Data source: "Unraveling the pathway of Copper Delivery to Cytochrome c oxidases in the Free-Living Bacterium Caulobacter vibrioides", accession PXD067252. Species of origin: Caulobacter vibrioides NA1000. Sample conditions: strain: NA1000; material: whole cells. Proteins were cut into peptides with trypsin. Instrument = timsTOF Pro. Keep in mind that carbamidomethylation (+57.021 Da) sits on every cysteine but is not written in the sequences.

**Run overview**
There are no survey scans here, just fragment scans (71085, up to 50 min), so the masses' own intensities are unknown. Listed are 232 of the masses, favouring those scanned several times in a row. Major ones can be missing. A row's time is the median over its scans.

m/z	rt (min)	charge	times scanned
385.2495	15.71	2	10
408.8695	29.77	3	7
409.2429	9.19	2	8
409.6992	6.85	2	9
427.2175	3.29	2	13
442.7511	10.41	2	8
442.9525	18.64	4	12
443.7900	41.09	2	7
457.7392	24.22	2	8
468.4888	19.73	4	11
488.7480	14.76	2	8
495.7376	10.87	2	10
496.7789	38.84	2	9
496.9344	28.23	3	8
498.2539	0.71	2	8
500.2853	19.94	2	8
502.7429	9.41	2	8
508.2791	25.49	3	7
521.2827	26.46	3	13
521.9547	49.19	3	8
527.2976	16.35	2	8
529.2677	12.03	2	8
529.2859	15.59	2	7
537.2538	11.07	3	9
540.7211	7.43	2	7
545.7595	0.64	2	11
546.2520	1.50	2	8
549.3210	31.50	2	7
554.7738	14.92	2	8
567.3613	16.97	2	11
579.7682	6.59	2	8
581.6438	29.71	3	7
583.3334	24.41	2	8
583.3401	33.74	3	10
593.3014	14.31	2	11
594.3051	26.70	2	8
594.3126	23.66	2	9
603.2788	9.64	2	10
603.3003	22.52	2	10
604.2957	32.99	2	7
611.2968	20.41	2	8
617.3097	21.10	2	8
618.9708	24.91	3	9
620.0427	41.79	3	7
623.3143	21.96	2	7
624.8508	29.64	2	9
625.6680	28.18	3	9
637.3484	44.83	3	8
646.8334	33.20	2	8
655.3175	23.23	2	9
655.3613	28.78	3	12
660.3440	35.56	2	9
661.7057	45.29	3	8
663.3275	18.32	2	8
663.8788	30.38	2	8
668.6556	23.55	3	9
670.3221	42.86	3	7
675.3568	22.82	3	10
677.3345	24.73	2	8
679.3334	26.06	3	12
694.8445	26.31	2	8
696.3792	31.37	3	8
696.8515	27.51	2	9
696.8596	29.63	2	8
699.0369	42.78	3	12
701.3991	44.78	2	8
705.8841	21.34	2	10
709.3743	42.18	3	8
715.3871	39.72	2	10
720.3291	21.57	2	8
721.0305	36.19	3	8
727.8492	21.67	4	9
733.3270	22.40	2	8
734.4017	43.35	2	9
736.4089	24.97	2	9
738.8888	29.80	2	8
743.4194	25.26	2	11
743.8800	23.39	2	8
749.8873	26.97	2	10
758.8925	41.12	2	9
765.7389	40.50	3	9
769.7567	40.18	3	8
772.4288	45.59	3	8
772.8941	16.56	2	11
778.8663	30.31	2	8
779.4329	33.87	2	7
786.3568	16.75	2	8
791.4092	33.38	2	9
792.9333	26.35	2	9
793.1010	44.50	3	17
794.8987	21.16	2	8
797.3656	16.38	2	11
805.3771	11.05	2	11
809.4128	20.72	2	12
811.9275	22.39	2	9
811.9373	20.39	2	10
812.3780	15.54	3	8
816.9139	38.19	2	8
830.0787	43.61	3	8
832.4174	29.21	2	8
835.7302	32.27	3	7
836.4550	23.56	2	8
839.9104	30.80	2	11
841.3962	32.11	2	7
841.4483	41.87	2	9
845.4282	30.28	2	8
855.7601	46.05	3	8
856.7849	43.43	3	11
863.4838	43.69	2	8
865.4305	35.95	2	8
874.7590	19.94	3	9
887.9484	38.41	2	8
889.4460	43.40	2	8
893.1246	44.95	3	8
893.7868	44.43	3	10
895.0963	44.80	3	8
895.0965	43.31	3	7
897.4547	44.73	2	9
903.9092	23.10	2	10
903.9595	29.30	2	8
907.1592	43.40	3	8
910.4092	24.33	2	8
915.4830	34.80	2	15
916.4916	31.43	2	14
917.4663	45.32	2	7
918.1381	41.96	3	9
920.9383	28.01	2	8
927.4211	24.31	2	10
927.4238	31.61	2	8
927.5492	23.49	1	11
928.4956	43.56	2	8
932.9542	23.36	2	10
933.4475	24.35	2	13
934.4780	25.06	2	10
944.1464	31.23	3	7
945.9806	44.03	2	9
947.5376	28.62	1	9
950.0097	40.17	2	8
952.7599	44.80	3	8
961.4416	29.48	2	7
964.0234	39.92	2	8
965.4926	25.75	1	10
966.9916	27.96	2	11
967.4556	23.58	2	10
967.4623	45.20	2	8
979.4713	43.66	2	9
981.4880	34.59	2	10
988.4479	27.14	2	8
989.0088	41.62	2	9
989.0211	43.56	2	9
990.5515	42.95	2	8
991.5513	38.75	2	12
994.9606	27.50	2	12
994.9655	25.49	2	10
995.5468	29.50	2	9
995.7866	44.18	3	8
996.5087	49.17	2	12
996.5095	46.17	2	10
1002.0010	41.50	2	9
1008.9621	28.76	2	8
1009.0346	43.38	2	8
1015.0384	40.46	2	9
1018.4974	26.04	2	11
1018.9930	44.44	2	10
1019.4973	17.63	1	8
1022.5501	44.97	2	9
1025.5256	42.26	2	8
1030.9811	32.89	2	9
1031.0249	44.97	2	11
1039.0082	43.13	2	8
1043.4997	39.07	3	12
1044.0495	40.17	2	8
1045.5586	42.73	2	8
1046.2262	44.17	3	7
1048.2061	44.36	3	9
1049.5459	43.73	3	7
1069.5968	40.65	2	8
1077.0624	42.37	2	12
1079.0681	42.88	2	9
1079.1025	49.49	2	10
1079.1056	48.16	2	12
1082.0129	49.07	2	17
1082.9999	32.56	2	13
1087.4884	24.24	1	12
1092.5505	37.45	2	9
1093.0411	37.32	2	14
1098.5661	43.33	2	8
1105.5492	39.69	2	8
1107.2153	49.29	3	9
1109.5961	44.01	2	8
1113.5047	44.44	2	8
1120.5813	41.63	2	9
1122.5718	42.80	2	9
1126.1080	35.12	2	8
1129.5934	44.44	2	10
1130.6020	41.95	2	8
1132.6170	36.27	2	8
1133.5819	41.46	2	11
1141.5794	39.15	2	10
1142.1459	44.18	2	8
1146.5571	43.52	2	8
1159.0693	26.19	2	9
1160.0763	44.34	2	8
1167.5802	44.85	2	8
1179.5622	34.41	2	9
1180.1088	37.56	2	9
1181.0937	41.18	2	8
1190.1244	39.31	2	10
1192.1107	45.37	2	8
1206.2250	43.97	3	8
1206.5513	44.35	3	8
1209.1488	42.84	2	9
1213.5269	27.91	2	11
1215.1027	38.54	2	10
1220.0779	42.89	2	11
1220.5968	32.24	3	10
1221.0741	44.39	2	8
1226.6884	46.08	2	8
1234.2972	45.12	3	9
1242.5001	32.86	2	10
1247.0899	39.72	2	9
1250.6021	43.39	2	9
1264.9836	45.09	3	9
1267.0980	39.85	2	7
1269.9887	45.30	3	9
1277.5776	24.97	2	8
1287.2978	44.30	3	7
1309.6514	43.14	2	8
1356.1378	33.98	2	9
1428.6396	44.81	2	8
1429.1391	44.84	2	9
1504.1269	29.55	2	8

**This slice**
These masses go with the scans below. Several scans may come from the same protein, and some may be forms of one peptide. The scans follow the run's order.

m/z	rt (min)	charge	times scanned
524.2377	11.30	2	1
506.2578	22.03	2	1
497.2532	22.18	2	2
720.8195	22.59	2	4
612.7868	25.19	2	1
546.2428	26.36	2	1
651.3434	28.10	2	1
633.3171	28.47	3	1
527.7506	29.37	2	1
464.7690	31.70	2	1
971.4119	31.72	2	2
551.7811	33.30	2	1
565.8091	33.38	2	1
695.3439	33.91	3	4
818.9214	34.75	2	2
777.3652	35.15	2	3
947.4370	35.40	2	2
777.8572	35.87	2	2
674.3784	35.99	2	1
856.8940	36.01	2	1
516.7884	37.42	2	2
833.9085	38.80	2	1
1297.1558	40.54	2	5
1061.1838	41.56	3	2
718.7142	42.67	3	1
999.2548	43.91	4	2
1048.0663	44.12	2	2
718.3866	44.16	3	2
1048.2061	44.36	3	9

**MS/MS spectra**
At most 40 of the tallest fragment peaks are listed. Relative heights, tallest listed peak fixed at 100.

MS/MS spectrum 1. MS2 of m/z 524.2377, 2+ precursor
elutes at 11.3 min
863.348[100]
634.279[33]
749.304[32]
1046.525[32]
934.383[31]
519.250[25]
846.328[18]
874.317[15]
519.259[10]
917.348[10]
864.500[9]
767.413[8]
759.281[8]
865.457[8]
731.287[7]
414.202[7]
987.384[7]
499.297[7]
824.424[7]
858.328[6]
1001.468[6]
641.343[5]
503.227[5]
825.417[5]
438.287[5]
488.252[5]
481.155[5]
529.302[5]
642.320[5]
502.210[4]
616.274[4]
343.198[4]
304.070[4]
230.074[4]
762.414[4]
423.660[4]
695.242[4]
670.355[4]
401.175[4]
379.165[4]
Sequence: LANDDTQDR
How sure: 0.99
Not ruled out: none
Source protein: SapC surface layer protein (CCNA_00215, A0A0H3C4Q7)
What each peak is:
863.348[100] "y7"
634.279[33] "y5"
749.304[32] "y6"
1046.525[32] "none"
934.383[31] "y8"
519.250[25] "y4"
846.328[18] "y7-NH3"
874.317[15] "none"
519.259[10] "none"
917.348[10] "y8-NH3"
864.500[9] "none"
767.413[8] "none"
759.281[8] "none"
865.457[8] "none"
731.287[7] "y6-H2O"
414.202[7] "b4"
987.384[7] "none"
499.297[7] "none"
824.424[7] "none"
858.328[6] "none"
1001.468[6] "none"
641.343[5] "none"
503.227[5] "none"
825.417[5] "none"
438.287[5] "none"
488.252[5] "none"
481.155[5] "none"
529.302[5] "none"
642.320[5] "none"
502.210[4] "none"
616.274[4] "y5-H2O"
343.198[4] "none"
304.070[4] "none"
230.074[4] "none"
762.414[4] "none"
423.660[4] "y7-NH3^2"
695.242[4] "none"
670.355[4] "none"
401.175[4] "y3-NH3"
379.165[4] "none"

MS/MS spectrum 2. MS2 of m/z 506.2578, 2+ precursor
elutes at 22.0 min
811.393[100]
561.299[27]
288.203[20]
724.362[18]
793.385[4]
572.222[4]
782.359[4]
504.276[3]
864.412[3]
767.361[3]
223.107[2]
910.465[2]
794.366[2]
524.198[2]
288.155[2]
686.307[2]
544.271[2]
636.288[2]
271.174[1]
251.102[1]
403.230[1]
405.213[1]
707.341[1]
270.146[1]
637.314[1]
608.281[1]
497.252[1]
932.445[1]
Sequence: TVSYGTDIR
How sure: 0.99
Not ruled out: none
Source protein: TonB-dependent receptor (CCNA_01042, A0A0H3C705)
What each peak is:
811.393[100] "y7"
561.299[27] "y5"
288.203[20] "y2"
724.362[18] "y6"
793.385[4] "y7-H2O"
572.222[4] "none"
782.359[4] "none"
504.276[3] "y4"
864.412[3] "none"
767.361[3] "none"
223.107[2] "internal SY-CO"
910.465[2] "y8"
794.366[2] "y7-NH3"
524.198[2] "none"
288.155[2] "b3"
686.307[2] "none"
544.271[2] "y5-NH3"
636.288[2] "none"
271.174[1] "y2-NH3"
251.102[1] "internal SY"
403.230[1] "y3"
405.213[1] "none"
707.341[1] "y6-NH3"
270.146[1] "b3-H2O"
637.314[1] "none"
608.281[1] "none"
497.252[1] "p-H2O^2"
932.445[1] "none"

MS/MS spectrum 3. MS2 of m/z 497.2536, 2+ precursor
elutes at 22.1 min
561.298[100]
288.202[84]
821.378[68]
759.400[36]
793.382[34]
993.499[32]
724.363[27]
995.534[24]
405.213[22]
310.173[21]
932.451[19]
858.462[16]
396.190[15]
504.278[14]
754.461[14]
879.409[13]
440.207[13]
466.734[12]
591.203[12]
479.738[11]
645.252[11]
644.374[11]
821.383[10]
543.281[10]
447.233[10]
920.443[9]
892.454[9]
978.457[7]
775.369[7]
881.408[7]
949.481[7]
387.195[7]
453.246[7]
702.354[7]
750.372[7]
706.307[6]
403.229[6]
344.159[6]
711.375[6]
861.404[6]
Compared with scan 2, this peptide measures about 18.01 Da lighter. The peaks in common include scan 2's y2, y3, y4, y5 and y6. Moved by the same mass: scan 2's y7 to 793.382, y8 to 892.454.
Sequence: TVS[-18.0106]YGTDIR
How sure: 0.90
Not ruled out: none
Source protein: TonB-dependent receptor (CCNA_01042, A0A0H3C705)
What each peak is:
561.298[100] "y5"
288.202[84] "y2"
821.378[68] "none"
759.400[36] "none"
793.382[34] "y7"
993.499[32] "p"
724.363[27] "y6"
995.534[24] "none"
405.213[22] "none"
310.173[21] "none"
932.451[19] "none"
858.462[16] "none"
396.190[15] "none"
504.278[14] "y4"
754.461[14] "none"
879.409[13] "none"
440.207[13] "none"
466.734[12] "none"
591.203[12] "none"
479.738[11] "none"
645.252[11] "none"
644.374[11] "none"
821.383[10] "none"
543.281[10] "y5-H2O"
447.233[10] "none"
920.443[9] "none"
892.454[9] "y8"
978.457[7] "none"
775.369[7] "y7-H2O"
881.408[7] "none"
949.481[7] "none"
387.195[7] "none"
453.246[7] "none"
702.354[7] "none"
750.372[7] "none"
706.307[6] "b7"
403.229[6] "y3"
344.159[6] "none"
711.375[6] "none"
861.404[6] "none"

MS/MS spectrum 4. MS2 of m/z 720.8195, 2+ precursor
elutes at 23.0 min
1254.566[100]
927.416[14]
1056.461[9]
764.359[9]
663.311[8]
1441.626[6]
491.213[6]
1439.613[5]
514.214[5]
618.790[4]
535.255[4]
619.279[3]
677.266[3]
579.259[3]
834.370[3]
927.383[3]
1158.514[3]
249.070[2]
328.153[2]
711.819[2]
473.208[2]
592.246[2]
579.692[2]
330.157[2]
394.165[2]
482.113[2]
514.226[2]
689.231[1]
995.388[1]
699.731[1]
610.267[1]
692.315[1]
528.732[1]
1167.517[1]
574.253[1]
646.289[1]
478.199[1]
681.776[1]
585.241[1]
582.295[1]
Sequence: GEPTEYTQN[+0.9840]CIK
How sure: 0.95
Not ruled out: none
Source protein: SapC surface layer protein (CCNA_00215, A0A0H3C4Q7)
What each peak is:
1254.566[100] "y10"
927.416[14] "y7"
1056.461[9] "y8"
764.359[9] "y6"
663.311[8] "y5"
1441.626[6] "none"
491.213[6] "internal PTEY"
1439.613[5] "none"
514.214[5] "b5"
618.790[4] "y10-H2O^2"
535.255[4] "y4"
619.279[3] "y10-NH3^2"
677.266[3] "b6"
579.259[3] "y9^2"
834.370[3] "none"
927.383[3] "none"
1158.514[3] "none"
249.070[2] "none"
328.153[2] "none"
711.819[2] "p-H2O^2"
473.208[2] "none"
592.246[2] "none"
579.692[2] "none"
330.157[2] "none"
394.165[2] "none"
482.113[2] "none"
514.226[2] "none"
689.231[1] "none"
995.388[1] "none"
699.731[1] "none"
610.267[1] "none"
692.315[1] "y11^2"
528.732[1] "y8^2"
1167.517[1] "none"
574.253[1] "none"
646.289[1] "y5-NH3"
478.199[1] "none"
681.776[1] "none"
585.241[1] "none"
582.295[1] "none"

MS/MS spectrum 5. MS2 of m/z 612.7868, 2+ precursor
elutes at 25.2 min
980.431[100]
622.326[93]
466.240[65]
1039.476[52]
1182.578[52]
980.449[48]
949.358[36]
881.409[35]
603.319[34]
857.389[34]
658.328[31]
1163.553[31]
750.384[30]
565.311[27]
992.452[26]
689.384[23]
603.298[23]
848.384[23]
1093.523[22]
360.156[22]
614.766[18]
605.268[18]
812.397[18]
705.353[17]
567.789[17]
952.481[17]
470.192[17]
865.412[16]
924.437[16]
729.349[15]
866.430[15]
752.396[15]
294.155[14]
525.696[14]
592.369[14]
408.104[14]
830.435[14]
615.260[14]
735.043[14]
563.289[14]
Sequence: FPDQDGFDRK
How sure: 0.90
Not ruled out: none
Source protein: 4-hydroxybenzoate 3-monooxygenase (CCNA_02487, A0A0H3CAS6)
What each peak is:
980.431[100] "none"
622.326[93] "y5"
466.240[65] "none"
1039.476[52] "none"
1182.578[52] "none"
980.449[48] "y8"
949.358[36] "none"
881.409[35] "none"
603.319[34] "none"
857.389[34] "none"
658.328[31] "none"
1163.553[31] "none"
750.384[30] "none"
565.311[27] "y4"
992.452[26] "none"
689.384[23] "none"
603.298[23] "none"
848.384[23] "y7-NH3"
1093.523[22] "none"
360.156[22] "b3"
614.766[18] "none"
605.268[18] "none"
812.397[18] "none"
705.353[17] "none"
567.789[17] "none"
952.481[17] "none"
470.192[17] "none"
865.412[16] "y7"
924.437[16] "none"
729.349[15] "none"
866.430[15] "none"
752.396[15] "none"
294.155[14] "none"
525.696[14] "none"
592.369[14] "none"
408.104[14] "none"
830.435[14] "none"
615.260[14] "none"
735.043[14] "none"
563.289[14] "none"

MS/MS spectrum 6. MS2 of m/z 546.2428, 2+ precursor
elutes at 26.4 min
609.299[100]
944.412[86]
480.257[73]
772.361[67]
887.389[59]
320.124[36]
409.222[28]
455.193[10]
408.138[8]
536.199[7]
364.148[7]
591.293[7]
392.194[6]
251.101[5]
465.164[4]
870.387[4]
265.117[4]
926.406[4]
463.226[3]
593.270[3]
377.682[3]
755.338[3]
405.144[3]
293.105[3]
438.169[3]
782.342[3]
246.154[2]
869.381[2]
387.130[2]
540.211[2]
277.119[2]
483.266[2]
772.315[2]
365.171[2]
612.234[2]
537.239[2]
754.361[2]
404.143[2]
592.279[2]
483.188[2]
Sequence: FGDYEAYAR
How sure: 0.99
Not ruled out: none
Source protein: TonB-dependent receptor (CCNA_01042, A0A0H3C705)
What each peak is:
609.299[100] "y5"
944.412[86] "y8"
480.257[73] "y4"
772.361[67] "y6"
887.389[59] "y7"
320.124[36] "b3"
409.222[28] "y3"
455.193[10] "a4"
408.138[8] "internal DYE"
536.199[7] "none"
364.148[7] "internal YEA"
591.293[7] "y5-H2O"
392.194[6] "y3-NH3"
251.101[5] "none"
465.164[4] "internal GDYE"
870.387[4] "none"
265.117[4] "none"
926.406[4] "y8-H2O"
463.226[3] "y4-NH3"
593.270[3] "none"
377.682[3] "y6-H2O^2"
755.338[3] "y6-NH3"
405.144[3] "none"
293.105[3] "none"
438.169[3] "none"
782.342[3] "none"
246.154[2] "y2"
869.381[2] "y7-H2O"
387.130[2] "none"
540.211[2] "none"
277.119[2] "none"
483.266[2] "none"
772.315[2] "none"
365.171[2] "none"
612.234[2] "b5"
537.239[2] "p-H2O^2"
754.361[2] "none"
404.143[2] "none"
592.279[2] "y5-NH3"
483.188[2] "b4"

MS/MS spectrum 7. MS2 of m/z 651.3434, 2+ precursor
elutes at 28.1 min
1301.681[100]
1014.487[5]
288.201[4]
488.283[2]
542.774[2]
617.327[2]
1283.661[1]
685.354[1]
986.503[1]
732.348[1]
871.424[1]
Sequence: KAEREAEEAIR
How sure: 0.90
Not ruled out: none
Source protein: Bacteriophage tail tape measure N-terminal domain-containing protein (CA606_18220, A0A290N0A2)
What each peak is:
1301.681[100] "p"
1014.487[5] "b9"
288.201[4] "y2"
488.283[2] "y4"
542.774[2] "y9-H2O^2"
617.327[2] "y5"
1283.661[1] "none"
685.354[1] "b6"
986.503[1] "none"
732.348[1] "none"
871.424[1] "none"

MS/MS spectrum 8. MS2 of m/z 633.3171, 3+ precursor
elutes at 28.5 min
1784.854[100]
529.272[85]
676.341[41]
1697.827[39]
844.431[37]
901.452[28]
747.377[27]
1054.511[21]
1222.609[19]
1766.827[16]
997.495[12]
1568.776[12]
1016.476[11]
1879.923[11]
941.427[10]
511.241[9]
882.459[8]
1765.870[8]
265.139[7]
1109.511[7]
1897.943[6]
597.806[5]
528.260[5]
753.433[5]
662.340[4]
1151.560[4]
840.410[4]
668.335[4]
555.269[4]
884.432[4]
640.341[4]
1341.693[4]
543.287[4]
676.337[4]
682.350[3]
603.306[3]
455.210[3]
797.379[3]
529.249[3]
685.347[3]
Sequence: ISEGRPIEDGPAFPQER
How sure: 0.99
Not ruled out: none
Source protein: 3-mercaptopyruvate sulfurtransferase (CCNA_01492, A0A0H3C879)
What each peak is:
1784.854[100] "y16"
529.272[85] "y4"
676.341[41] "y5"
1697.827[39] "y15"
844.431[37] "y7"
901.452[28] "y8"
747.377[27] "y6"
1054.511[21] "b10"
1222.609[19] "b12"
1766.827[16] "y16-H2O"
997.495[12] "b9"
1568.776[12] "y14"
1016.476[11] "y9"
1879.923[11] "none"
941.427[10] "none"
511.241[9] "none"
882.459[8] "b8"
1765.870[8] "none"
265.139[7] "y4^2"
1109.511[7] "none"
1897.943[6] "p"
597.806[5] "none"
528.260[5] "none"
753.433[5] "b7"
662.340[4] "none"
1151.560[4] "b11"
840.410[4] "y15-H2O^2"
668.335[4] "none"
555.269[4] "none"
884.432[4] "y8-NH3"
640.341[4] "b6"
1341.693[4] "none"
543.287[4] "b5"
676.337[4] "b13-H2O^2"
682.350[3] "none"
603.306[3] "none"
455.210[3] "internal PIED"
797.379[3] "none"
529.249[3] "none"
685.347[3] "b13^2"

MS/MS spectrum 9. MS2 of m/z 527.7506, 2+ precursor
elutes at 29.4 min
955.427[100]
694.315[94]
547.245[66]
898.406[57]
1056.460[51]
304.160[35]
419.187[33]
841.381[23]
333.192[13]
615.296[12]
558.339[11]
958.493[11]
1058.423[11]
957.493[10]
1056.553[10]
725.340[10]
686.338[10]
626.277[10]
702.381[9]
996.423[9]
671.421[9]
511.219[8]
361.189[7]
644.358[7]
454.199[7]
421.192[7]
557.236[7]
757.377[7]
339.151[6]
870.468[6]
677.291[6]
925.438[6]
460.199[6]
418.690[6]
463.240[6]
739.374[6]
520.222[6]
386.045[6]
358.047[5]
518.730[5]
Sequence: VGGFFQDER
How sure: 0.99
Not ruled out: none
Source protein: TonB-dependent receptor (CCNA_01042, A0A0H3C705)
What each peak is:
955.427[100] "y8"
694.315[94] "y5"
547.245[66] "y4"
898.406[57] "y7"
1056.460[51] "none"
304.160[35] "y2"
419.187[33] "y3"
841.381[23] "y6"
333.192[13] "a4"
615.296[12] "none"
558.339[11] "none"
958.493[11] "none"
1058.423[11] "none"
957.493[10] "none"
1056.553[10] "none"
725.340[10] "none"
686.338[10] "none"
626.277[10] "none"
702.381[9] "none"
996.423[9] "none"
671.421[9] "none"
511.219[8] "none"
361.189[7] "b4"
644.358[7] "none"
454.199[7] "none"
421.192[7] "y6^2"
557.236[7] "none"
757.377[7] "none"
339.151[6] "y5-NH3^2"
870.468[6] "none"
677.291[6] "y5-NH3"
925.438[6] "none"
460.199[6] "none"
418.690[6] "none"
463.240[6] "none"
739.374[6] "none"
520.222[6] "none"
386.045[6] "none"
358.047[5] "none"
518.730[5] "none"

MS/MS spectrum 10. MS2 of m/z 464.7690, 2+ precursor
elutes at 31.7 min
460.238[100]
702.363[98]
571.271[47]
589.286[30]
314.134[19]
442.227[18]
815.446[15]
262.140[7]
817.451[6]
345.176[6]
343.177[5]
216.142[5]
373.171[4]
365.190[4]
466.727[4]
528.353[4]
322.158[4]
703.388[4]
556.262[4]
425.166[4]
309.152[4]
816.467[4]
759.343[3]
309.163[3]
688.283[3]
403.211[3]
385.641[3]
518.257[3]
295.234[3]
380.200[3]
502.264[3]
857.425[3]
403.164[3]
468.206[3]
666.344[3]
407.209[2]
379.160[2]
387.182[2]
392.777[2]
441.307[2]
Sequence: LLIEPTDK
How sure: 0.99
Not ruled out: none
Source protein: TonB-dependent receptor (CCNA_01042, A0A0H3C705)
What each peak is:
460.238[100] "y4"
702.363[98] "y6"
571.271[47] "y5-H2O"
589.286[30] "none"
314.134[19] "internal PTD"
442.227[18] "y4-H2O"
815.446[15] "y7"
262.140[7] "y2"
817.451[6] "none"
345.176[6] "y3-H2O"
343.177[5] "none"
216.142[5] "none"
373.171[4] "none"
365.190[4] "none"
466.727[4] "none"
528.353[4] "none"
322.158[4] "none"
703.388[4] "none"
556.262[4] "none"
425.166[4] "none"
309.152[4] "none"
816.467[4] "none"
759.343[3] "none"
309.163[3] "none"
688.283[3] "none"
403.211[3] "none"
385.641[3] "none"
518.257[3] "none"
295.234[3] "none"
380.200[3] "none"
502.264[3] "none"
857.425[3] "none"
403.164[3] "none"
468.206[3] "none"
666.344[3] "none"
407.209[2] "none"
379.160[2] "none"
387.182[2] "none"
392.777[2] "none"
441.307[2] "none"

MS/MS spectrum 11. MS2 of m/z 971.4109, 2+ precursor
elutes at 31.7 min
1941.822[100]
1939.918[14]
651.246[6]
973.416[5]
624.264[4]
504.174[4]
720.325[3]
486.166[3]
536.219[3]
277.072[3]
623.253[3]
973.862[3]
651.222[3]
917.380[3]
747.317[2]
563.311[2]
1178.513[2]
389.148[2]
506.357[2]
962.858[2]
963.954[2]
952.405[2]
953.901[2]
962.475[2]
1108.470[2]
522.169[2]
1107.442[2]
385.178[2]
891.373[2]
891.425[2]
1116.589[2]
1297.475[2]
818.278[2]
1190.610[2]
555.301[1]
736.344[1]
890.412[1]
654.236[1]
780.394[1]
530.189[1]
Sequence: LDCDFIAGCDGYHGVSR
How sure: 0.90
Not ruled out: none
Source protein: 4-hydroxybenzoate 3-monooxygenase (CCNA_02487, A0A0H3CAS6)
What each peak is:
1941.822[100] "p"
1939.918[14] "none"
651.246[6] "b5"
973.416[5] "none"
624.264[4] "none"
504.174[4] "b4"
720.325[3] "none"
486.166[3] "b4-H2O"
536.219[3] "none"
277.072[3] "none"
623.253[3] "a5"
973.862[3] "none"
651.222[3] "none"
917.380[3] "none"
747.317[2] "none"
563.311[2] "none"
1178.513[2] "y11"
389.148[2] "b3"
506.357[2] "none"
962.858[2] "none"
963.954[2] "none"
952.405[2] "none"
953.901[2] "none"
962.475[2] "none"
1108.470[2] "none"
522.169[2] "none"
1107.442[2] "y10"
385.178[2] "none"
891.373[2] "none"
891.425[2] "none"
1116.589[2] "none"
1297.475[2] "none"
818.278[2] "none"
1190.610[2] "none"
555.301[1] "y5"
736.344[1] "none"
890.412[1] "y8"
654.236[1] "none"
780.394[1] "none"
530.189[1] "none"

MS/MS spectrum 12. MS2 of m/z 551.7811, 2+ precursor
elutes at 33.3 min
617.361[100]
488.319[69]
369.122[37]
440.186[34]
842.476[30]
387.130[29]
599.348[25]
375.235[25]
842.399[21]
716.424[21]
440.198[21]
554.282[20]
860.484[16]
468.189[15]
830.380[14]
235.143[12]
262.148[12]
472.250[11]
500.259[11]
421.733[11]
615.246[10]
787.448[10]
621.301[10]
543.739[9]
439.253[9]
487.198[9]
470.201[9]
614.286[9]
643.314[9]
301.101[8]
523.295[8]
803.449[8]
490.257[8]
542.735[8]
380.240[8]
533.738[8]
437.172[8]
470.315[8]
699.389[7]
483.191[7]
Sequence: no confident match

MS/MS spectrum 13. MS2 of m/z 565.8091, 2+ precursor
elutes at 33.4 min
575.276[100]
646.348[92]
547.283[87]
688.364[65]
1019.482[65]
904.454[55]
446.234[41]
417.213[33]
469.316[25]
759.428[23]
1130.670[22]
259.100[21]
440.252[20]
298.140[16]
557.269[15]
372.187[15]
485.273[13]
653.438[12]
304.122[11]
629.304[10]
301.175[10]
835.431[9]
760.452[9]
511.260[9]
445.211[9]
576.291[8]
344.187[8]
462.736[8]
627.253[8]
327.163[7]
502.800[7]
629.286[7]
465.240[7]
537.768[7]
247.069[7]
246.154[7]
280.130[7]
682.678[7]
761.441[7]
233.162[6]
Sequence: unidentified

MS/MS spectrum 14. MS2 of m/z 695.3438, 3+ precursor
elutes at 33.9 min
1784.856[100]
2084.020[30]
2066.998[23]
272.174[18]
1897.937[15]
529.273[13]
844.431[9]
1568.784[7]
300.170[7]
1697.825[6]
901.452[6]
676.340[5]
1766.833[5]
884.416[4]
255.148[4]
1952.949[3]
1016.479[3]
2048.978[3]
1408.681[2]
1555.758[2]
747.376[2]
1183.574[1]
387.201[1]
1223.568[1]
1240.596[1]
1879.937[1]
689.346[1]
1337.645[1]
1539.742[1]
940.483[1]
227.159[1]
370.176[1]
Relative to scan 8, the neutral mass is about 186.08 Da heavier. Shared peaks include that scan's y5, y6, y7, y8, y9, y14, y15 and y16. Shifted by that mass: scan 8's b9 to 1183.574 (b10 here), b10 to 1240.596 (b11 here), b11 to 1337.645 (b12 here), b12 to 1408.681 (b13 here).
Sequence: WISEGRPIEDGPAFPQER
How sure: 0.99
Not ruled out: none
Source protein: 3-mercaptopyruvate sulfurtransferase (CCNA_01492, A0A0H3C879)
What each peak is:
1784.856[100] "y16"
2084.020[30] "p"
2066.998[23] "none"
272.174[18] "a2"
1897.937[15] "y17"
529.273[13] "y4"
844.431[9] "y7"
1568.784[7] "y14"
300.170[7] "b2"
1697.825[6] "y15"
901.452[6] "y8"
676.340[5] "y5"
1766.833[5] "y16-H2O"
884.416[4] "none"
255.148[4] "none"
1952.949[3] "none"
1016.479[3] "y9"
2048.978[3] "none"
1408.681[2] "b13"
1555.758[2] "b14"
747.376[2] "y6"
1183.574[1] "b10"
387.201[1] "b3"
1223.568[1] "b11-NH3"
1240.596[1] "b11"
1879.937[1] "y17-H2O"
689.346[1] "p-H2O^3"
1337.645[1] "b12"
1539.742[1] "none"
940.483[1] "none"
227.159[1] "none"
370.176[1] "none"

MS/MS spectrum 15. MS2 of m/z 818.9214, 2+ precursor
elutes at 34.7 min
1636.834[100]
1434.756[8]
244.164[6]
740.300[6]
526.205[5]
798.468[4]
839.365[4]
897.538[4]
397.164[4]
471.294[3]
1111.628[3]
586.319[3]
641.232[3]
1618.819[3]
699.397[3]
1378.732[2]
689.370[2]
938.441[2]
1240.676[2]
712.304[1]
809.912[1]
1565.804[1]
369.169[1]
Sequence: AMGHEDVVVLDGGLPK
How sure: 0.99
Not ruled out: none
Source protein: 3-mercaptopyruvate sulfurtransferase (CCNA_01492, A0A0H3C879)
What each peak is:
1636.834[100] "p"
1434.756[8] "y14"
244.164[6] "y2"
740.300[6] "b7"
526.205[5] "b5"
798.468[4] "y8"
839.365[4] "b8"
897.538[4] "y9"
397.164[4] "b4"
471.294[3] "y5"
1111.628[3] "y11"
586.319[3] "y6"
641.232[3] "b6"
1618.819[3] "none"
699.397[3] "y7"
1378.732[2] "none"
689.370[2] "y13^2"
938.441[2] "b9"
1240.676[2] "y12"
712.304[1] "a7"
809.912[1] "p-H2O^2"
1565.804[1] "y15"
369.169[1] "a4"

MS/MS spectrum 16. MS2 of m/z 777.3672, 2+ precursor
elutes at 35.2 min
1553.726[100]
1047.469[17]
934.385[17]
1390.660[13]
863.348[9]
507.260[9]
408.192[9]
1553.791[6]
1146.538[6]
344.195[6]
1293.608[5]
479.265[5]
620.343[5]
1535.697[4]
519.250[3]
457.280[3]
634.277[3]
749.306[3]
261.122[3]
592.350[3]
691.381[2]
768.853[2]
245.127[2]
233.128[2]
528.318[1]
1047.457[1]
Compared with scan 1, the neutral mass is about 506.26 Da heavier. Shared peaks include that scan's y4, y5, y6, y7 and y8.
Sequence: YPFVLANDDTQDR
How sure: 0.99
Not ruled out: none
Source protein: SapC surface layer protein (CCNA_00215, A0A0H3C4Q7)
What each peak is:
1553.726[100] "p"
1047.469[17] "y9"
934.385[17] "y8"
1390.660[13] "y12"
863.348[9] "y7"
507.260[9] "b4"
408.192[9] "b3"
1553.791[6] "none"
1146.538[6] "y10"
344.195[6] "internal PFV"
1293.608[5] "y11"
479.265[5] "a4"
620.343[5] "b5"
1535.697[4] "none"
519.250[3] "y4"
457.280[3] "internal PFVL"
634.277[3] "y5"
749.306[3] "y6"
261.122[3] "b2"
592.350[3] "a5"
691.381[2] "b6"
768.853[2] "p-NH3^2"
245.127[2] "internal PF"
233.128[2] "a2"
528.318[1] "internal PFVLA"
1047.457[1] "none"

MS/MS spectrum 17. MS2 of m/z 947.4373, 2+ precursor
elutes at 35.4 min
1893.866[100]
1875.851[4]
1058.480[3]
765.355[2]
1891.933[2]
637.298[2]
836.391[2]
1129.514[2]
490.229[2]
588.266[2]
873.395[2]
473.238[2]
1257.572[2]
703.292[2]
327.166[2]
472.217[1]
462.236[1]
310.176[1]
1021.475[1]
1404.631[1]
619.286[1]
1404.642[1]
Sequence: PGATYFQAGQGIDDYYK
How sure: 0.99
Not ruled out: none
Source protein: TonB-dependent receptor (CCNA_01042, A0A0H3C705)
What each peak is:
1893.866[100] "p"
1875.851[4] "none"
1058.480[3] "y9"
765.355[2] "b7"
1891.933[2] "none"
637.298[2] "b6"
836.391[2] "b8"
1129.514[2] "y10"
490.229[2] "b5"
588.266[2] "y4"
873.395[2] "y7"
473.238[2] "y3"
1257.572[2] "y11"
703.292[2] "y5"
327.166[2] "b4"
472.217[1] "b5-H2O"
462.236[1] "a5"
310.176[1] "y2"
1021.475[1] "b10"
1404.631[1] "none"
619.286[1] "b6-H2O"
1404.642[1] "y12"

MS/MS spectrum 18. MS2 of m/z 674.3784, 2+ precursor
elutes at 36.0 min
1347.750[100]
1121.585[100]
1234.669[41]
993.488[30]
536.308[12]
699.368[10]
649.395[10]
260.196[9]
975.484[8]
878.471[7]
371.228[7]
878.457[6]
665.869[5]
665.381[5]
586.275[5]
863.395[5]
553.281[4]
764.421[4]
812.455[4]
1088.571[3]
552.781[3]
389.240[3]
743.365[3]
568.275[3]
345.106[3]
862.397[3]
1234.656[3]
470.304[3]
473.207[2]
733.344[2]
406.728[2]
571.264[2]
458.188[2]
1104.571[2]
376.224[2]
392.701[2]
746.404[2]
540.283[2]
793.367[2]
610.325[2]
Sequence: ILKDNDLFELK
How sure: 0.99
Not ruled out: none
Source protein: SapC surface layer protein (CCNA_00215, A0A0H3C4Q7)
What each peak is:
1347.750[100] "p"
1121.585[100] "y9"
1234.669[41] "y10"
993.488[30] "y8"
536.308[12] "y4"
699.368[10] "b6"
649.395[10] "y5"
260.196[9] "y2"
975.484[8] "y8-H2O"
878.471[7] "none"
371.228[7] "y3-H2O"
878.457[6] "y7"
665.869[5] "p-NH3^2"
665.381[5] "p-H2O^2"
586.275[5] "none"
863.395[5] "none"
553.281[4] "y9-NH3^2 M+1"
764.421[4] "y6"
812.455[4] "b7"
1088.571[3] "b9"
552.781[3] "y9-NH3^2"
389.240[3] "y3"
743.365[3] "none"
568.275[3] "none"
345.106[3] "internal DND"
862.397[3] "none"
1234.656[3] "none"
470.304[3] "b4"
473.207[2] "none"
733.344[2] "none"
406.728[2] "b7^2"
571.264[2] "none"
458.188[2] "internal DNDL"
1104.571[2] "y9-NH3"
376.224[2] "none"
392.701[2] "none"
746.404[2] "y6-H2O"
540.283[2] "none"
793.367[2] "none"
610.325[2] "none"

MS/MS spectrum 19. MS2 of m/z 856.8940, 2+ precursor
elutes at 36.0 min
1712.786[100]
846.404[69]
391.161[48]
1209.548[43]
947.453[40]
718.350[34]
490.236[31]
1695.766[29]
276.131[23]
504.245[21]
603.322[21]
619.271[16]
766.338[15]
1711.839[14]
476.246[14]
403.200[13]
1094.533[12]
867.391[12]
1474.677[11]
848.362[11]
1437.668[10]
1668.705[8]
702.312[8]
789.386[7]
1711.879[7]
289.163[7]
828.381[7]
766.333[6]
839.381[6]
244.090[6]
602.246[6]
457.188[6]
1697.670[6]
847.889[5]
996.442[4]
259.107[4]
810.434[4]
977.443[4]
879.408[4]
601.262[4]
Sequence: FQDIDFTGADISNNR
How sure: 0.99
Not ruled out: none
Source protein: TonB-dependent receptor (CCNA_01042, A0A0H3C705)
What each peak is:
1712.786[100] "p"
846.404[69] "y8"
391.161[48] "b3"
1209.548[43] "y11"
947.453[40] "y9"
718.350[34] "y6"
490.236[31] "y4"
1695.766[29] "none"
276.131[23] "b2"
504.245[21] "b4"
603.322[21] "y5"
619.271[16] "b5"
766.338[15] "b6"
1711.839[14] "none"
476.246[14] "none"
403.200[13] "y3"
1094.533[12] "y10"
867.391[12] "b7"
1474.677[11] "none"
848.362[11] "none"
1437.668[10] "y13"
1668.705[8] "none"
702.312[8] "none"
789.386[7] "y7"
1711.879[7] "none"
289.163[7] "y2"
828.381[7] "none"
766.333[6] "none"
839.381[6] "none"
244.090[6] "internal QD"
602.246[6] "b5-NH3"
457.188[6] "none"
1697.670[6] "none"
847.889[5] "p-H2O^2"
996.442[4] "none"
259.107[4] "b2-NH3"
810.434[4] "none"
977.443[4] "b9-H2O"
879.408[4] "none"
601.262[4] "b5-H2O"

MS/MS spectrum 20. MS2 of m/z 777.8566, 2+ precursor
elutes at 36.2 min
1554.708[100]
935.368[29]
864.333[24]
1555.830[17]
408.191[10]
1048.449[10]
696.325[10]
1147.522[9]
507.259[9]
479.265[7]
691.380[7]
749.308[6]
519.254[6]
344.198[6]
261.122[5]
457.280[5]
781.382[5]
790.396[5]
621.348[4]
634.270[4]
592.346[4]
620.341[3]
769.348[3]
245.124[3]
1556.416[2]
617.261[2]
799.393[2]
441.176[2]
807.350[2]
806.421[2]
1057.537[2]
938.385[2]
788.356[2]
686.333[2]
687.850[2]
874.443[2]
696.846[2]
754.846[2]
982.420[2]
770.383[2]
Relative to scan 16, the neutral mass is about 0.98 Da heavier. The peaks in common include that scan's b2, b3, b4, b5, b6, y4, y5 and y6. Shifted by that mass: scan 16's y7 to 864.333, y8 to 935.368, y9 to 1048.449, y10 to 1147.522.
Sequence: YPFVLAN[+0.9840]DDTQDR
How sure: 0.99
Not ruled out: none
Source protein: SapC surface layer protein (CCNA_00215, A0A0H3C4Q7)
What each peak is:
1554.708[100] "p"
935.368[29] "y8"
864.333[24] "y7"
1555.830[17] "none"
408.191[10] "b3"
1048.449[10] "y9"
696.325[10] "y12^2"
1147.522[9] "y10"
507.259[9] "b4"
479.265[7] "a4"
691.380[7] "b6"
749.308[6] "y6"
519.254[6] "y4"
344.198[6] "internal PFV"
261.122[5] "b2"
457.280[5] "internal PFVL"
781.382[5] "none"
790.396[5] "none"
621.348[4] "none"
634.270[4] "y5"
592.346[4] "a5"
620.341[3] "b5"
769.348[3] "p-NH3^2"
245.124[3] "none"
1556.416[2] "none"
617.261[2] "y5-NH3"
799.393[2] "none"
441.176[2] "none"
807.350[2] "none"
806.421[2] "none"
1057.537[2] "none"
938.385[2] "none"
788.356[2] "none"
686.333[2] "none"
687.850[2] "none"
874.443[2] "none"
696.846[2] "none"
754.846[2] "none"
982.420[2] "none"
770.383[2] "none"

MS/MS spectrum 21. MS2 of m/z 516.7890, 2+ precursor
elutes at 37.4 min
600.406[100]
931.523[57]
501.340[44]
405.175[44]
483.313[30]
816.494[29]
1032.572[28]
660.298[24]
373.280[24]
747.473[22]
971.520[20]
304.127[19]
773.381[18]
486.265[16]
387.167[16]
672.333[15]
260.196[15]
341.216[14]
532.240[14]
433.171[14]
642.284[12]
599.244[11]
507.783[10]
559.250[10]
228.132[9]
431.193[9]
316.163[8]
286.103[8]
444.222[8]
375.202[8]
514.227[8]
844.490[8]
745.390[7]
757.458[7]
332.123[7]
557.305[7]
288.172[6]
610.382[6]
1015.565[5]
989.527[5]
Sequence: TDS[-18.0106]FVQILK
How sure: 0.85
Not ruled out: none
Source protein: SapC surface layer protein (CCNA_00215, A0A0H3C4Q7)
What each peak is:
600.406[100] "y5"
931.523[57] "y8"
501.340[44] "y4"
405.175[44] "a4"
483.313[30] "none"
816.494[29] "y7"
1032.572[28] "p"
660.298[24] "b6"
373.280[24] "y3"
747.473[22] "y6"
971.520[20] "none"
304.127[19] "none"
773.381[18] "b7"
486.265[16] "none"
387.167[16] "none"
672.333[15] "none"
260.196[15] "y2"
341.216[14] "internal VQI"
532.240[14] "b5"
433.171[14] "b4"
642.284[12] "b6-H2O"
599.244[11] "none"
507.783[10] "p-H2O^2"
559.250[10] "none"
228.132[9] "internal VQ"
431.193[9] "internal DS[-18.0106]FV"
316.163[8] "internal S[-18.0106]FV"
286.103[8] "b3"
444.222[8] "internal S[-18.0106]FVQ"
375.202[8] "internal FVQ"
514.227[8] "b5-H2O"
844.490[8] "none"
745.390[7] "a7"
757.458[7] "none"
332.123[7] "internal DS[-18.0106]F"
557.305[7] "none"
288.172[6] "none"
610.382[6] "none"
1015.565[5] "none"
989.527[5] "none"

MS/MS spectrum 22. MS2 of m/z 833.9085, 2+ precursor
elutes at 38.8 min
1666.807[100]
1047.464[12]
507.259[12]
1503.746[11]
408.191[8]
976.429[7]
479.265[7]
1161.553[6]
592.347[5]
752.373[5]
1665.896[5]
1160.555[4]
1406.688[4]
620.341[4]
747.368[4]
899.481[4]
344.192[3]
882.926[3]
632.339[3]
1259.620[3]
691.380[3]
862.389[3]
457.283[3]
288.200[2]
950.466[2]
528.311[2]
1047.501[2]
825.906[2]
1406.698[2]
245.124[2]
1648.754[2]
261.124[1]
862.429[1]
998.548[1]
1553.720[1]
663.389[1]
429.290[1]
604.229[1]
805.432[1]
Compared with scan 16, this peptide measures about 113.08 Da heavier. Recurring here: that scan's b2, b3, b4, b5 and b6. Moved by the same mass: scan 16's y4 to 632.339 (y5 here), y5 to 747.368 (y6 here), y6 to 862.389 (y7 here), y7 to 976.429 (y8 here), y8 to 1047.464 (y9 here).
Sequence: YPFVLANDDTQDRL
How sure: 0.99
Not ruled out: none
Source protein: SapC surface layer protein (CCNA_00215, A0A0H3C4Q7)
What each peak is:
1666.807[100] "p"
1047.464[12] "y9"
507.259[12] "b4"
1503.746[11] "y13"
408.191[8] "b3"
976.429[7] "y8"
479.265[7] "a4"
1161.553[6] "y10 M+1"
592.347[5] "a5"
752.373[5] "y13^2"
1665.896[5] "none"
1160.555[4] "y10"
1406.688[4] "y12"
620.341[4] "b5"
747.368[4] "y6"
899.481[4] "none"
344.192[3] "none"
882.926[3] "none"
632.339[3] "y5"
1259.620[3] "y11"
691.380[3] "b6"
862.389[3] "y7"
457.283[3] "internal PFVL"
288.200[2] "y2"
950.466[2] "none"
528.311[2] "none"
1047.501[2] "none"
825.906[2] "none"
1406.698[2] "none"
245.124[2] "none"
1648.754[2] "none"
261.124[1] "b2"
862.429[1] "none"
998.548[1] "none"
1553.720[1] "none"
663.389[1] "a6"
429.290[1] "none"
604.229[1] "none"
805.432[1] "b7"

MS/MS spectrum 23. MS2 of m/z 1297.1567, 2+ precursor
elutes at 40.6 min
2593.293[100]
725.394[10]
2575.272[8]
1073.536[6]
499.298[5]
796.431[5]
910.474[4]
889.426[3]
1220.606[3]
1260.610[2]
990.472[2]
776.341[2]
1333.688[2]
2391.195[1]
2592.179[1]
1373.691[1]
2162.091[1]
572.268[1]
Sequence: TTTQSAGEITGNVLFYNAPEPLNR
How sure: 0.90
Not ruled out: none
Source protein: SapC surface layer protein (CCNA_00215, A0A0H3C4Q7)
What each peak is:
2593.293[100] "p"
725.394[10] "y6"
2575.272[8] "none"
1073.536[6] "y9"
499.298[5] "y4"
796.431[5] "y7"
910.474[4] "y8"
889.426[3] "b9"
1220.606[3] "y10"
1260.610[2] "b13"
990.472[2] "b10"
776.341[2] "b8"
1333.688[2] "y11"
2391.195[1] "y22"
2592.179[1] "none"
1373.691[1] "b14"
2162.091[1] "y20"
572.268[1] "b6-H2O"

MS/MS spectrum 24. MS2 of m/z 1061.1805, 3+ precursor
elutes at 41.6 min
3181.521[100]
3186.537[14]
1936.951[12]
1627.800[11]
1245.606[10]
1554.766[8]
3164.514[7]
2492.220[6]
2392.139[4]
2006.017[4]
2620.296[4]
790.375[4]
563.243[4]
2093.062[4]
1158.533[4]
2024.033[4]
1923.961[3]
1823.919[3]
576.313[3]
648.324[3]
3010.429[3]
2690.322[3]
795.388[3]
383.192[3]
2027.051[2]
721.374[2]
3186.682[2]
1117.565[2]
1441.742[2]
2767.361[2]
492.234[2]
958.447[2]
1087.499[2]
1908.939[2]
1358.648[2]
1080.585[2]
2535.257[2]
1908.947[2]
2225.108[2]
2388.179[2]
Sequence: KATFQPTDEVGAPVGEPVTVAEYFGVSEEK
How sure: 0.90
Not ruled out: none
Source protein: SapC surface layer protein (CCNA_00215, A0A0H3C4Q7)
What each peak is:
3181.521[100] "none"
3186.537[14] "none"
1936.951[12] "y18"
1627.800[11] "b16"
1245.606[10] "b12"
1554.766[8] "y14"
3164.514[7] "none"
2492.220[6] "y24-NH3"
2392.139[4] "none"
2006.017[4] "b20-H2O"
2620.296[4] "none"
790.375[4] "none"
563.243[4] "none"
2093.062[4] "none"
1158.533[4] "y10"
2024.033[4] "b20"
1923.961[3] "none"
1823.919[3] "b18"
576.313[3] "b5"
648.324[3] "y6"
3010.429[3] "none"
2690.322[3] "b26"
795.388[3] "y7"
383.192[3] "internal PVGE"
2027.051[2] "none"
721.374[2] "b14^2"
3186.682[2] "none"
1117.565[2] "b10"
1441.742[2] "b14"
2767.361[2] "none"
492.234[2] "y4"
958.447[2] "y8"
1087.499[2] "y9"
1908.939[2] "none"
1358.648[2] "y12"
1080.585[2] "none"
2535.257[2] "none"
1908.947[2] "none"
2225.108[2] "none"
2388.179[2] "none"

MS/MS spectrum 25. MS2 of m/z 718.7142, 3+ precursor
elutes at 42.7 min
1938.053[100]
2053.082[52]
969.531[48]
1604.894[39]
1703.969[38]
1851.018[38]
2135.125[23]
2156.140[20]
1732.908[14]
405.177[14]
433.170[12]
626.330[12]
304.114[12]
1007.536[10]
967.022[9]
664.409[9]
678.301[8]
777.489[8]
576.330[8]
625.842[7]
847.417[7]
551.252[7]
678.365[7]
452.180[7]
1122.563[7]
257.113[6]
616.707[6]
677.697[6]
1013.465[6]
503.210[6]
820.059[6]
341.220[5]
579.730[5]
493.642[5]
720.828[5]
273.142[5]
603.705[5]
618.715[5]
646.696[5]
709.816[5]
Sequence: TDSFVQILKDN[+0.9840]DLFELKK
How sure: 0.95
Not ruled out: none
Source protein: SapC surface layer protein (CCNA_00215, A0A0H3C4Q7)
What each peak is:
1938.053[100] "y16"
2053.082[52] "y17"
969.531[48] "y16^2"
1604.894[39] "y13"
1703.969[38] "y14"
1851.018[38] "y15"
2135.125[23] "none"
2156.140[20] "none"
1732.908[14] "none"
405.177[14] "none"
433.170[12] "b4-H2O"
626.330[12] "none"
304.114[12] "b3"
1007.536[10] "y8"
967.022[9] "none"
664.409[9] "y5"
678.301[8] "b6"
777.489[8] "y6"
576.330[8] "none"
625.842[7] "y10^2"
847.417[7] "none"
551.252[7] "none"
678.365[7] "none"
452.180[7] "none"
1122.563[7] "y9"
257.113[6] "none"
616.707[6] "none"
677.697[6] "none"
1013.465[6] "none"
503.210[6] "none"
820.059[6] "none"
341.220[5] "internal VQI"
579.730[5] "none"
493.642[5] "none"
720.828[5] "none"
273.142[5] "none"
603.705[5] "none"
618.715[5] "none"
646.696[5] "none"
709.816[5] "none"

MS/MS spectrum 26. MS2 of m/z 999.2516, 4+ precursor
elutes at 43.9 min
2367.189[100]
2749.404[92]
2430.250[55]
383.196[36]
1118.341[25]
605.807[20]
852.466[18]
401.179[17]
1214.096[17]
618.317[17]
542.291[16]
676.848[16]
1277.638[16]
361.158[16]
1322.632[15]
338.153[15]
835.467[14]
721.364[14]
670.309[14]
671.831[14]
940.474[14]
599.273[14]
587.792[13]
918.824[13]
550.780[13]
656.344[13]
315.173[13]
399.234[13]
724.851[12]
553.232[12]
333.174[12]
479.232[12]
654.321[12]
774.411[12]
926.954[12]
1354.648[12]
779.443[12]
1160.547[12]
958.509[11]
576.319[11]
Compared with scan 24, this peptide measures about 812.46 Da heavier. Shared peaks include scan 24's b5 and b14^2. Moved by the same mass: scan 24's y14 to 2367.189 (y22 here), y18 to 2749.404 (y26 here).
Sequence: KATFQPTDEVGAPVGEPVTVAEYFGVSEEKLNGLSAEK
How sure: 0.60
Not ruled out: none
Source protein: SapC surface layer protein (CCNA_00215, A0A0H3C4Q7), if the peptide is right
What each peak is:
2367.189[100] "y22"
2749.404[92] "y26"
2430.250[55] "none"
383.196[36] "none"
1118.341[25] "none"
605.807[20] "none"
852.466[18] "none"
401.179[17] "none"
1214.096[17] "none"
618.317[17] "none"
542.291[16] "none"
676.848[16] "none"
1277.638[16] "none"
361.158[16] "none"
1322.632[15] "none"
338.153[15] "none"
835.467[14] "none"
721.364[14] "b14^2"
670.309[14] "none"
671.831[14] "b13^2"
940.474[14] "none"
599.273[14] "none"
587.792[13] "b11^2"
918.824[13] "none"
550.780[13] "none"
656.344[13] "b6-NH3"
315.173[13] "none"
399.234[13] "none"
724.851[12] "none"
553.232[12] "none"
333.174[12] "none"
479.232[12] "none"
654.321[12] "none"
774.411[12] "b7"
926.954[12] "none"
1354.648[12] "none"
779.443[12] "none"
1160.547[12] "none"
958.509[11] "none"
576.319[11] "b5"

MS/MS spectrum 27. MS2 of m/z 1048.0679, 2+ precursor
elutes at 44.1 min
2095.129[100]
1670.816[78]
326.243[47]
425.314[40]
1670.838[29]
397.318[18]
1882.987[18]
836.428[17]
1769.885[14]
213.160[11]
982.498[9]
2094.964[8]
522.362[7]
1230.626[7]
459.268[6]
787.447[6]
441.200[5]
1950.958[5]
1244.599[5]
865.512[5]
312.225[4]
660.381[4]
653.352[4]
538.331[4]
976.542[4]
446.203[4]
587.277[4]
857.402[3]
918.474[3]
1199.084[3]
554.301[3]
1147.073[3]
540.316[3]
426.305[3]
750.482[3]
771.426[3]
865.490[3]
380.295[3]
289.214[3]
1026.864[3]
Sequence: LVLVPIDDPSAGMGASLAAAAR
How sure: 0.90
Not ruled out: none
Source protein: Molybdopterin-guanine dinucleotide biosynthesis protein A (CCNA_00019, A0A0H3C2J2)
What each peak is:
2095.129[100] "p"
1670.816[78] "y18"
326.243[47] "b3"
425.314[40] "b4"
1670.838[29] "none"
397.318[18] "a4"
1882.987[18] "y20"
836.428[17] "none"
1769.885[14] "y19"
213.160[11] "b2"
982.498[9] "y21-H2O^2"
2094.964[8] "none"
522.362[7] "b5"
1230.626[7] "y14"
459.268[6] "y5"
787.447[6] "y9"
441.200[5] "internal PIDD"
1950.958[5] "none"
1244.599[5] "none"
865.512[5] "b8"
312.225[4] "none"
660.381[4] "none"
653.352[4] "none"
538.331[4] "none"
976.542[4] "none"
446.203[4] "none"
587.277[4] "none"
857.402[3] "none"
918.474[3] "y10"
1199.084[3] "none"
554.301[3] "none"
1147.073[3] "none"
540.316[3] "none"
426.305[3] "none"
750.482[3] "b7"
771.426[3] "none"
865.490[3] "none"
380.295[3] "none"
289.214[3] "none"
1026.864[3] "none"

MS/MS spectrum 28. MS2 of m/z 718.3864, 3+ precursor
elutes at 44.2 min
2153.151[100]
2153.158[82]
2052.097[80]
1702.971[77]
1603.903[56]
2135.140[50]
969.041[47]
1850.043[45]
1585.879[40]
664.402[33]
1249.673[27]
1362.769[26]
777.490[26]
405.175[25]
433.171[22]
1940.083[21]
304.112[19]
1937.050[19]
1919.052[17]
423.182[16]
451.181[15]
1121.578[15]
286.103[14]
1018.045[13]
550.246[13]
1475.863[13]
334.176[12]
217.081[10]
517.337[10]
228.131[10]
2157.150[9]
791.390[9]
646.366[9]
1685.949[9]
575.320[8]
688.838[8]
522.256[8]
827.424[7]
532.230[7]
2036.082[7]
Against scan 25, the neutral mass is about 0.98 Da lighter. Recurring here: that scan's b3, y5 and y6. Moved by the same mass: that scan's y9 to 1121.578, y13 to 1603.903, y14 to 1702.971, y15 to 1850.043, y16 to 1937.050.
Sequence: TDSFVQILKDNDLFELKK
How sure: 0.99
Not ruled out: none
Source protein: SapC surface layer protein (CCNA_00215, A0A0H3C4Q7)
What each peak is:
2153.151[100] "p"
2153.158[82] "none"
2052.097[80] "y17"
1702.971[77] "y14"
1603.903[56] "y13"
2135.140[50] "none"
969.041[47] "y16^2"
1850.043[45] "y15"
1585.879[40] "y13-H2O"
664.402[33] "y5"
1249.673[27] "y10"
1362.769[26] "y11"
777.490[26] "y6"
405.175[25] "none"
433.171[22] "b4-H2O"
1940.083[21] "none"
304.112[19] "b3"
1937.050[19] "y16"
1919.052[17] "y16-H2O"
423.182[16] "none"
451.181[15] "b4"
1121.578[15] "y9"
286.103[14] "b3-H2O"
1018.045[13] "y17-NH3^2"
550.246[13] "b5"
1475.863[13] "y12"
334.176[12] "internal SFV"
217.081[10] "b2"
517.337[10] "y4"
228.131[10] "none"
2157.150[9] "none"
791.390[9] "b7"
646.366[9] "y16^3"
1685.949[9] "y14-NH3"
575.320[8] "none"
688.838[8] "b12^2"
522.256[8] "a5"
827.424[7] "none"
532.230[7] "b5-H2O"
2036.082[7] "none"

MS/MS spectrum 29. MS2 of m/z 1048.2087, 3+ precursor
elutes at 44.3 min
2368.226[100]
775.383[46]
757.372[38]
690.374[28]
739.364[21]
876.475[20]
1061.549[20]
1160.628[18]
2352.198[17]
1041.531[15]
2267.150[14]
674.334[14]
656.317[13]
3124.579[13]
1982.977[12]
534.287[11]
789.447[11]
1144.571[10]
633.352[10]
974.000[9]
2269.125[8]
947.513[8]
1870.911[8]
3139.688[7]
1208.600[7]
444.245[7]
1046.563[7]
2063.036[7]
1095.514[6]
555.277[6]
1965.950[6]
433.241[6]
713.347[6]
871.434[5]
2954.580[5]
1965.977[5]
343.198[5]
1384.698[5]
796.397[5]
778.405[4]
Sequence: TQLTETTPPNLSTWGQNLVNASVGVTNTAK
How sure: 0.99
Not ruled out: none
Source protein: TonB-dependent receptor (CCNA_01042, A0A0H3C705)
What each peak is:
2368.226[100] "y23"
775.383[46] "b7"
757.372[38] "b7-H2O"
690.374[28] "y7"
739.364[21] "none"
876.475[20] "y9"
1061.549[20] "y11"
1160.628[18] "y12"
2352.198[17] "none"
1041.531[15] "none"
2267.150[14] "b21"
674.334[14] "b6"
656.317[13] "b6-H2O"
3124.579[13] "none"
1982.977[12] "b18"
534.287[11] "y5"
789.447[11] "y8"
1144.571[10] "none"
633.352[10] "y6"
974.000[9] "y19^2"
2269.125[8] "none"
947.513[8] "y10"
1870.911[8] "none"
3139.688[7] "none"
1208.600[7] "none"
444.245[7] "b4"
1046.563[7] "none"
2063.036[7] "none"
1095.514[6] "none"
555.277[6] "b5-H2O"
1965.950[6] "b18-NH3"
433.241[6] "y4"
713.347[6] "none"
871.434[5] "none"
2954.580[5] "none"
1965.977[5] "none"
343.198[5] "b3"
1384.698[5] "b13"
796.397[5] "none"
778.405[4] "y16-NH3^2"

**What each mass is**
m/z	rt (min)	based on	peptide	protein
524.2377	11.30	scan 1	LANDDTQDR	SapC surface layer protein (A0A0H3C4Q7)
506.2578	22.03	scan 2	TVSYGTDIR	TonB-dependent receptor (A0A0H3C705)
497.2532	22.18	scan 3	TVS[-18.0106]YGTDIR	TonB-dependent receptor (A0A0H3C705)
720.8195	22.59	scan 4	GEPTEYTQN[+0.9840]CIK	SapC surface layer protein (A0A0H3C4Q7)
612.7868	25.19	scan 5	FPDQDGFDRK	4-hydroxybenzoate 3-monooxygenase (A0A0H3CAS6)
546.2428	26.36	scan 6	FGDYEAYAR	TonB-dependent receptor (A0A0H3C705)
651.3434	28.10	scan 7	KAEREAEEAIR	Bacteriophage tail tape measure N-terminal domain-containing protein (A0A290N0A2)
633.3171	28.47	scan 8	ISEGRPIEDGPAFPQER	3-mercaptopyruvate sulfurtransferase (A0A0H3C879)
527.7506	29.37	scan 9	VGGFFQDER	TonB-dependent receptor (A0A0H3C705)
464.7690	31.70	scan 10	LLIEPTDK	TonB-dependent receptor (A0A0H3C705)
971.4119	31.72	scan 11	LDCDFIAGCDGYHGVSR	4-hydroxybenzoate 3-monooxygenase (A0A0H3CAS6)
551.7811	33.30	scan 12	unlabelled	-
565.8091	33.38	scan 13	unlabelled	-
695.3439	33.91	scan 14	WISEGRPIEDGPAFPQER	3-mercaptopyruvate sulfurtransferase (A0A0H3C879)
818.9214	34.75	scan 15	AMGHEDVVVLDGGLPK	3-mercaptopyruvate sulfurtransferase (A0A0H3C879)
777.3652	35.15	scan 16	YPFVLANDDTQDR	SapC surface layer protein (A0A0H3C4Q7)
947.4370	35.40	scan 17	PGATYFQAGQGIDDYYK	TonB-dependent receptor (A0A0H3C705)
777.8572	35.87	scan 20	YPFVLAN[+0.9840]DDTQDR	SapC surface layer protein (A0A0H3C4Q7)
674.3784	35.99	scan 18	ILKDNDLFELK	SapC surface layer protein (A0A0H3C4Q7)
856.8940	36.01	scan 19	FQDIDFTGADISNNR	TonB-dependent receptor (A0A0H3C705)
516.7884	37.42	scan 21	TDS[-18.0106]FVQILK	SapC surface layer protein (A0A0H3C4Q7)
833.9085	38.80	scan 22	YPFVLANDDTQDRL	SapC surface layer protein (A0A0H3C4Q7)
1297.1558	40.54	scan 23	TTTQSAGEITGNVLFYNAPEPLNR	SapC surface layer protein (A0A0H3C4Q7)
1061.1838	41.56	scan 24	KATFQPTDEVGAPVGEPVTVAEYFGVSEEK	SapC surface layer protein (A0A0H3C4Q7)
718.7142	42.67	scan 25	TDSFVQILKDN[+0.9840]DLFELKK	SapC surface layer protein (A0A0H3C4Q7)
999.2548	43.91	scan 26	KATFQPTDEVGAPVGEPVTVAEYFGVSEEKLNGLSAEK (uncertain)	SapC surface layer protein (A0A0H3C4Q7), if the peptide is right
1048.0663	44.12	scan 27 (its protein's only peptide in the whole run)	LVLVPIDDPSAGMGASLAAAAR	Molybdopterin-guanine dinucleotide biosynthesis protein A (A0A0H3C2J2) (rests on one peptide)
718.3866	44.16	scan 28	TDSFVQILKDNDLFELKK	SapC surface layer protein (A0A0H3C4Q7)
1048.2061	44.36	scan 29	TQLTETTPPNLSTWGQNLVNASVGVTNTAK	TonB-dependent receptor (A0A0H3C705)

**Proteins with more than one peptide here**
- Scans 1, 4, 16, 18, 20, 21, 22, 23, 24, 25 and 28: 9 peptides of SapC surface layer protein (CCNA_00215, A0A0H3C4Q7). These scans cover residues 2-25, 107-120, 144-155 and 167-213 of its 262 residues. Scan 26 may belong here too.
- Scans 2, 3, 6, 9, 10, 17, 19 and 29: 7 peptides of TonB-dependent receptor (CCNA_01042, A0A0H3C705). These scans cover residues 230-237, 329-343, 369-377, 383-391, 439-455, 737-745 and 754-783 of its 831 residues.
- Scans 5 and 11: 2 peptides of 4-hydroxybenzoate 3-monooxygenase (CCNA_02487, A0A0H3CAS6). These scans cover residues 165-181 and 368-377 of its 406 residues.
- Scans 8, 14 and 15: 3 peptides of 3-mercaptopyruvate sulfurtransferase (CCNA_01492, A0A0H3C879). These scans cover residues 111-144 of its 285 residues.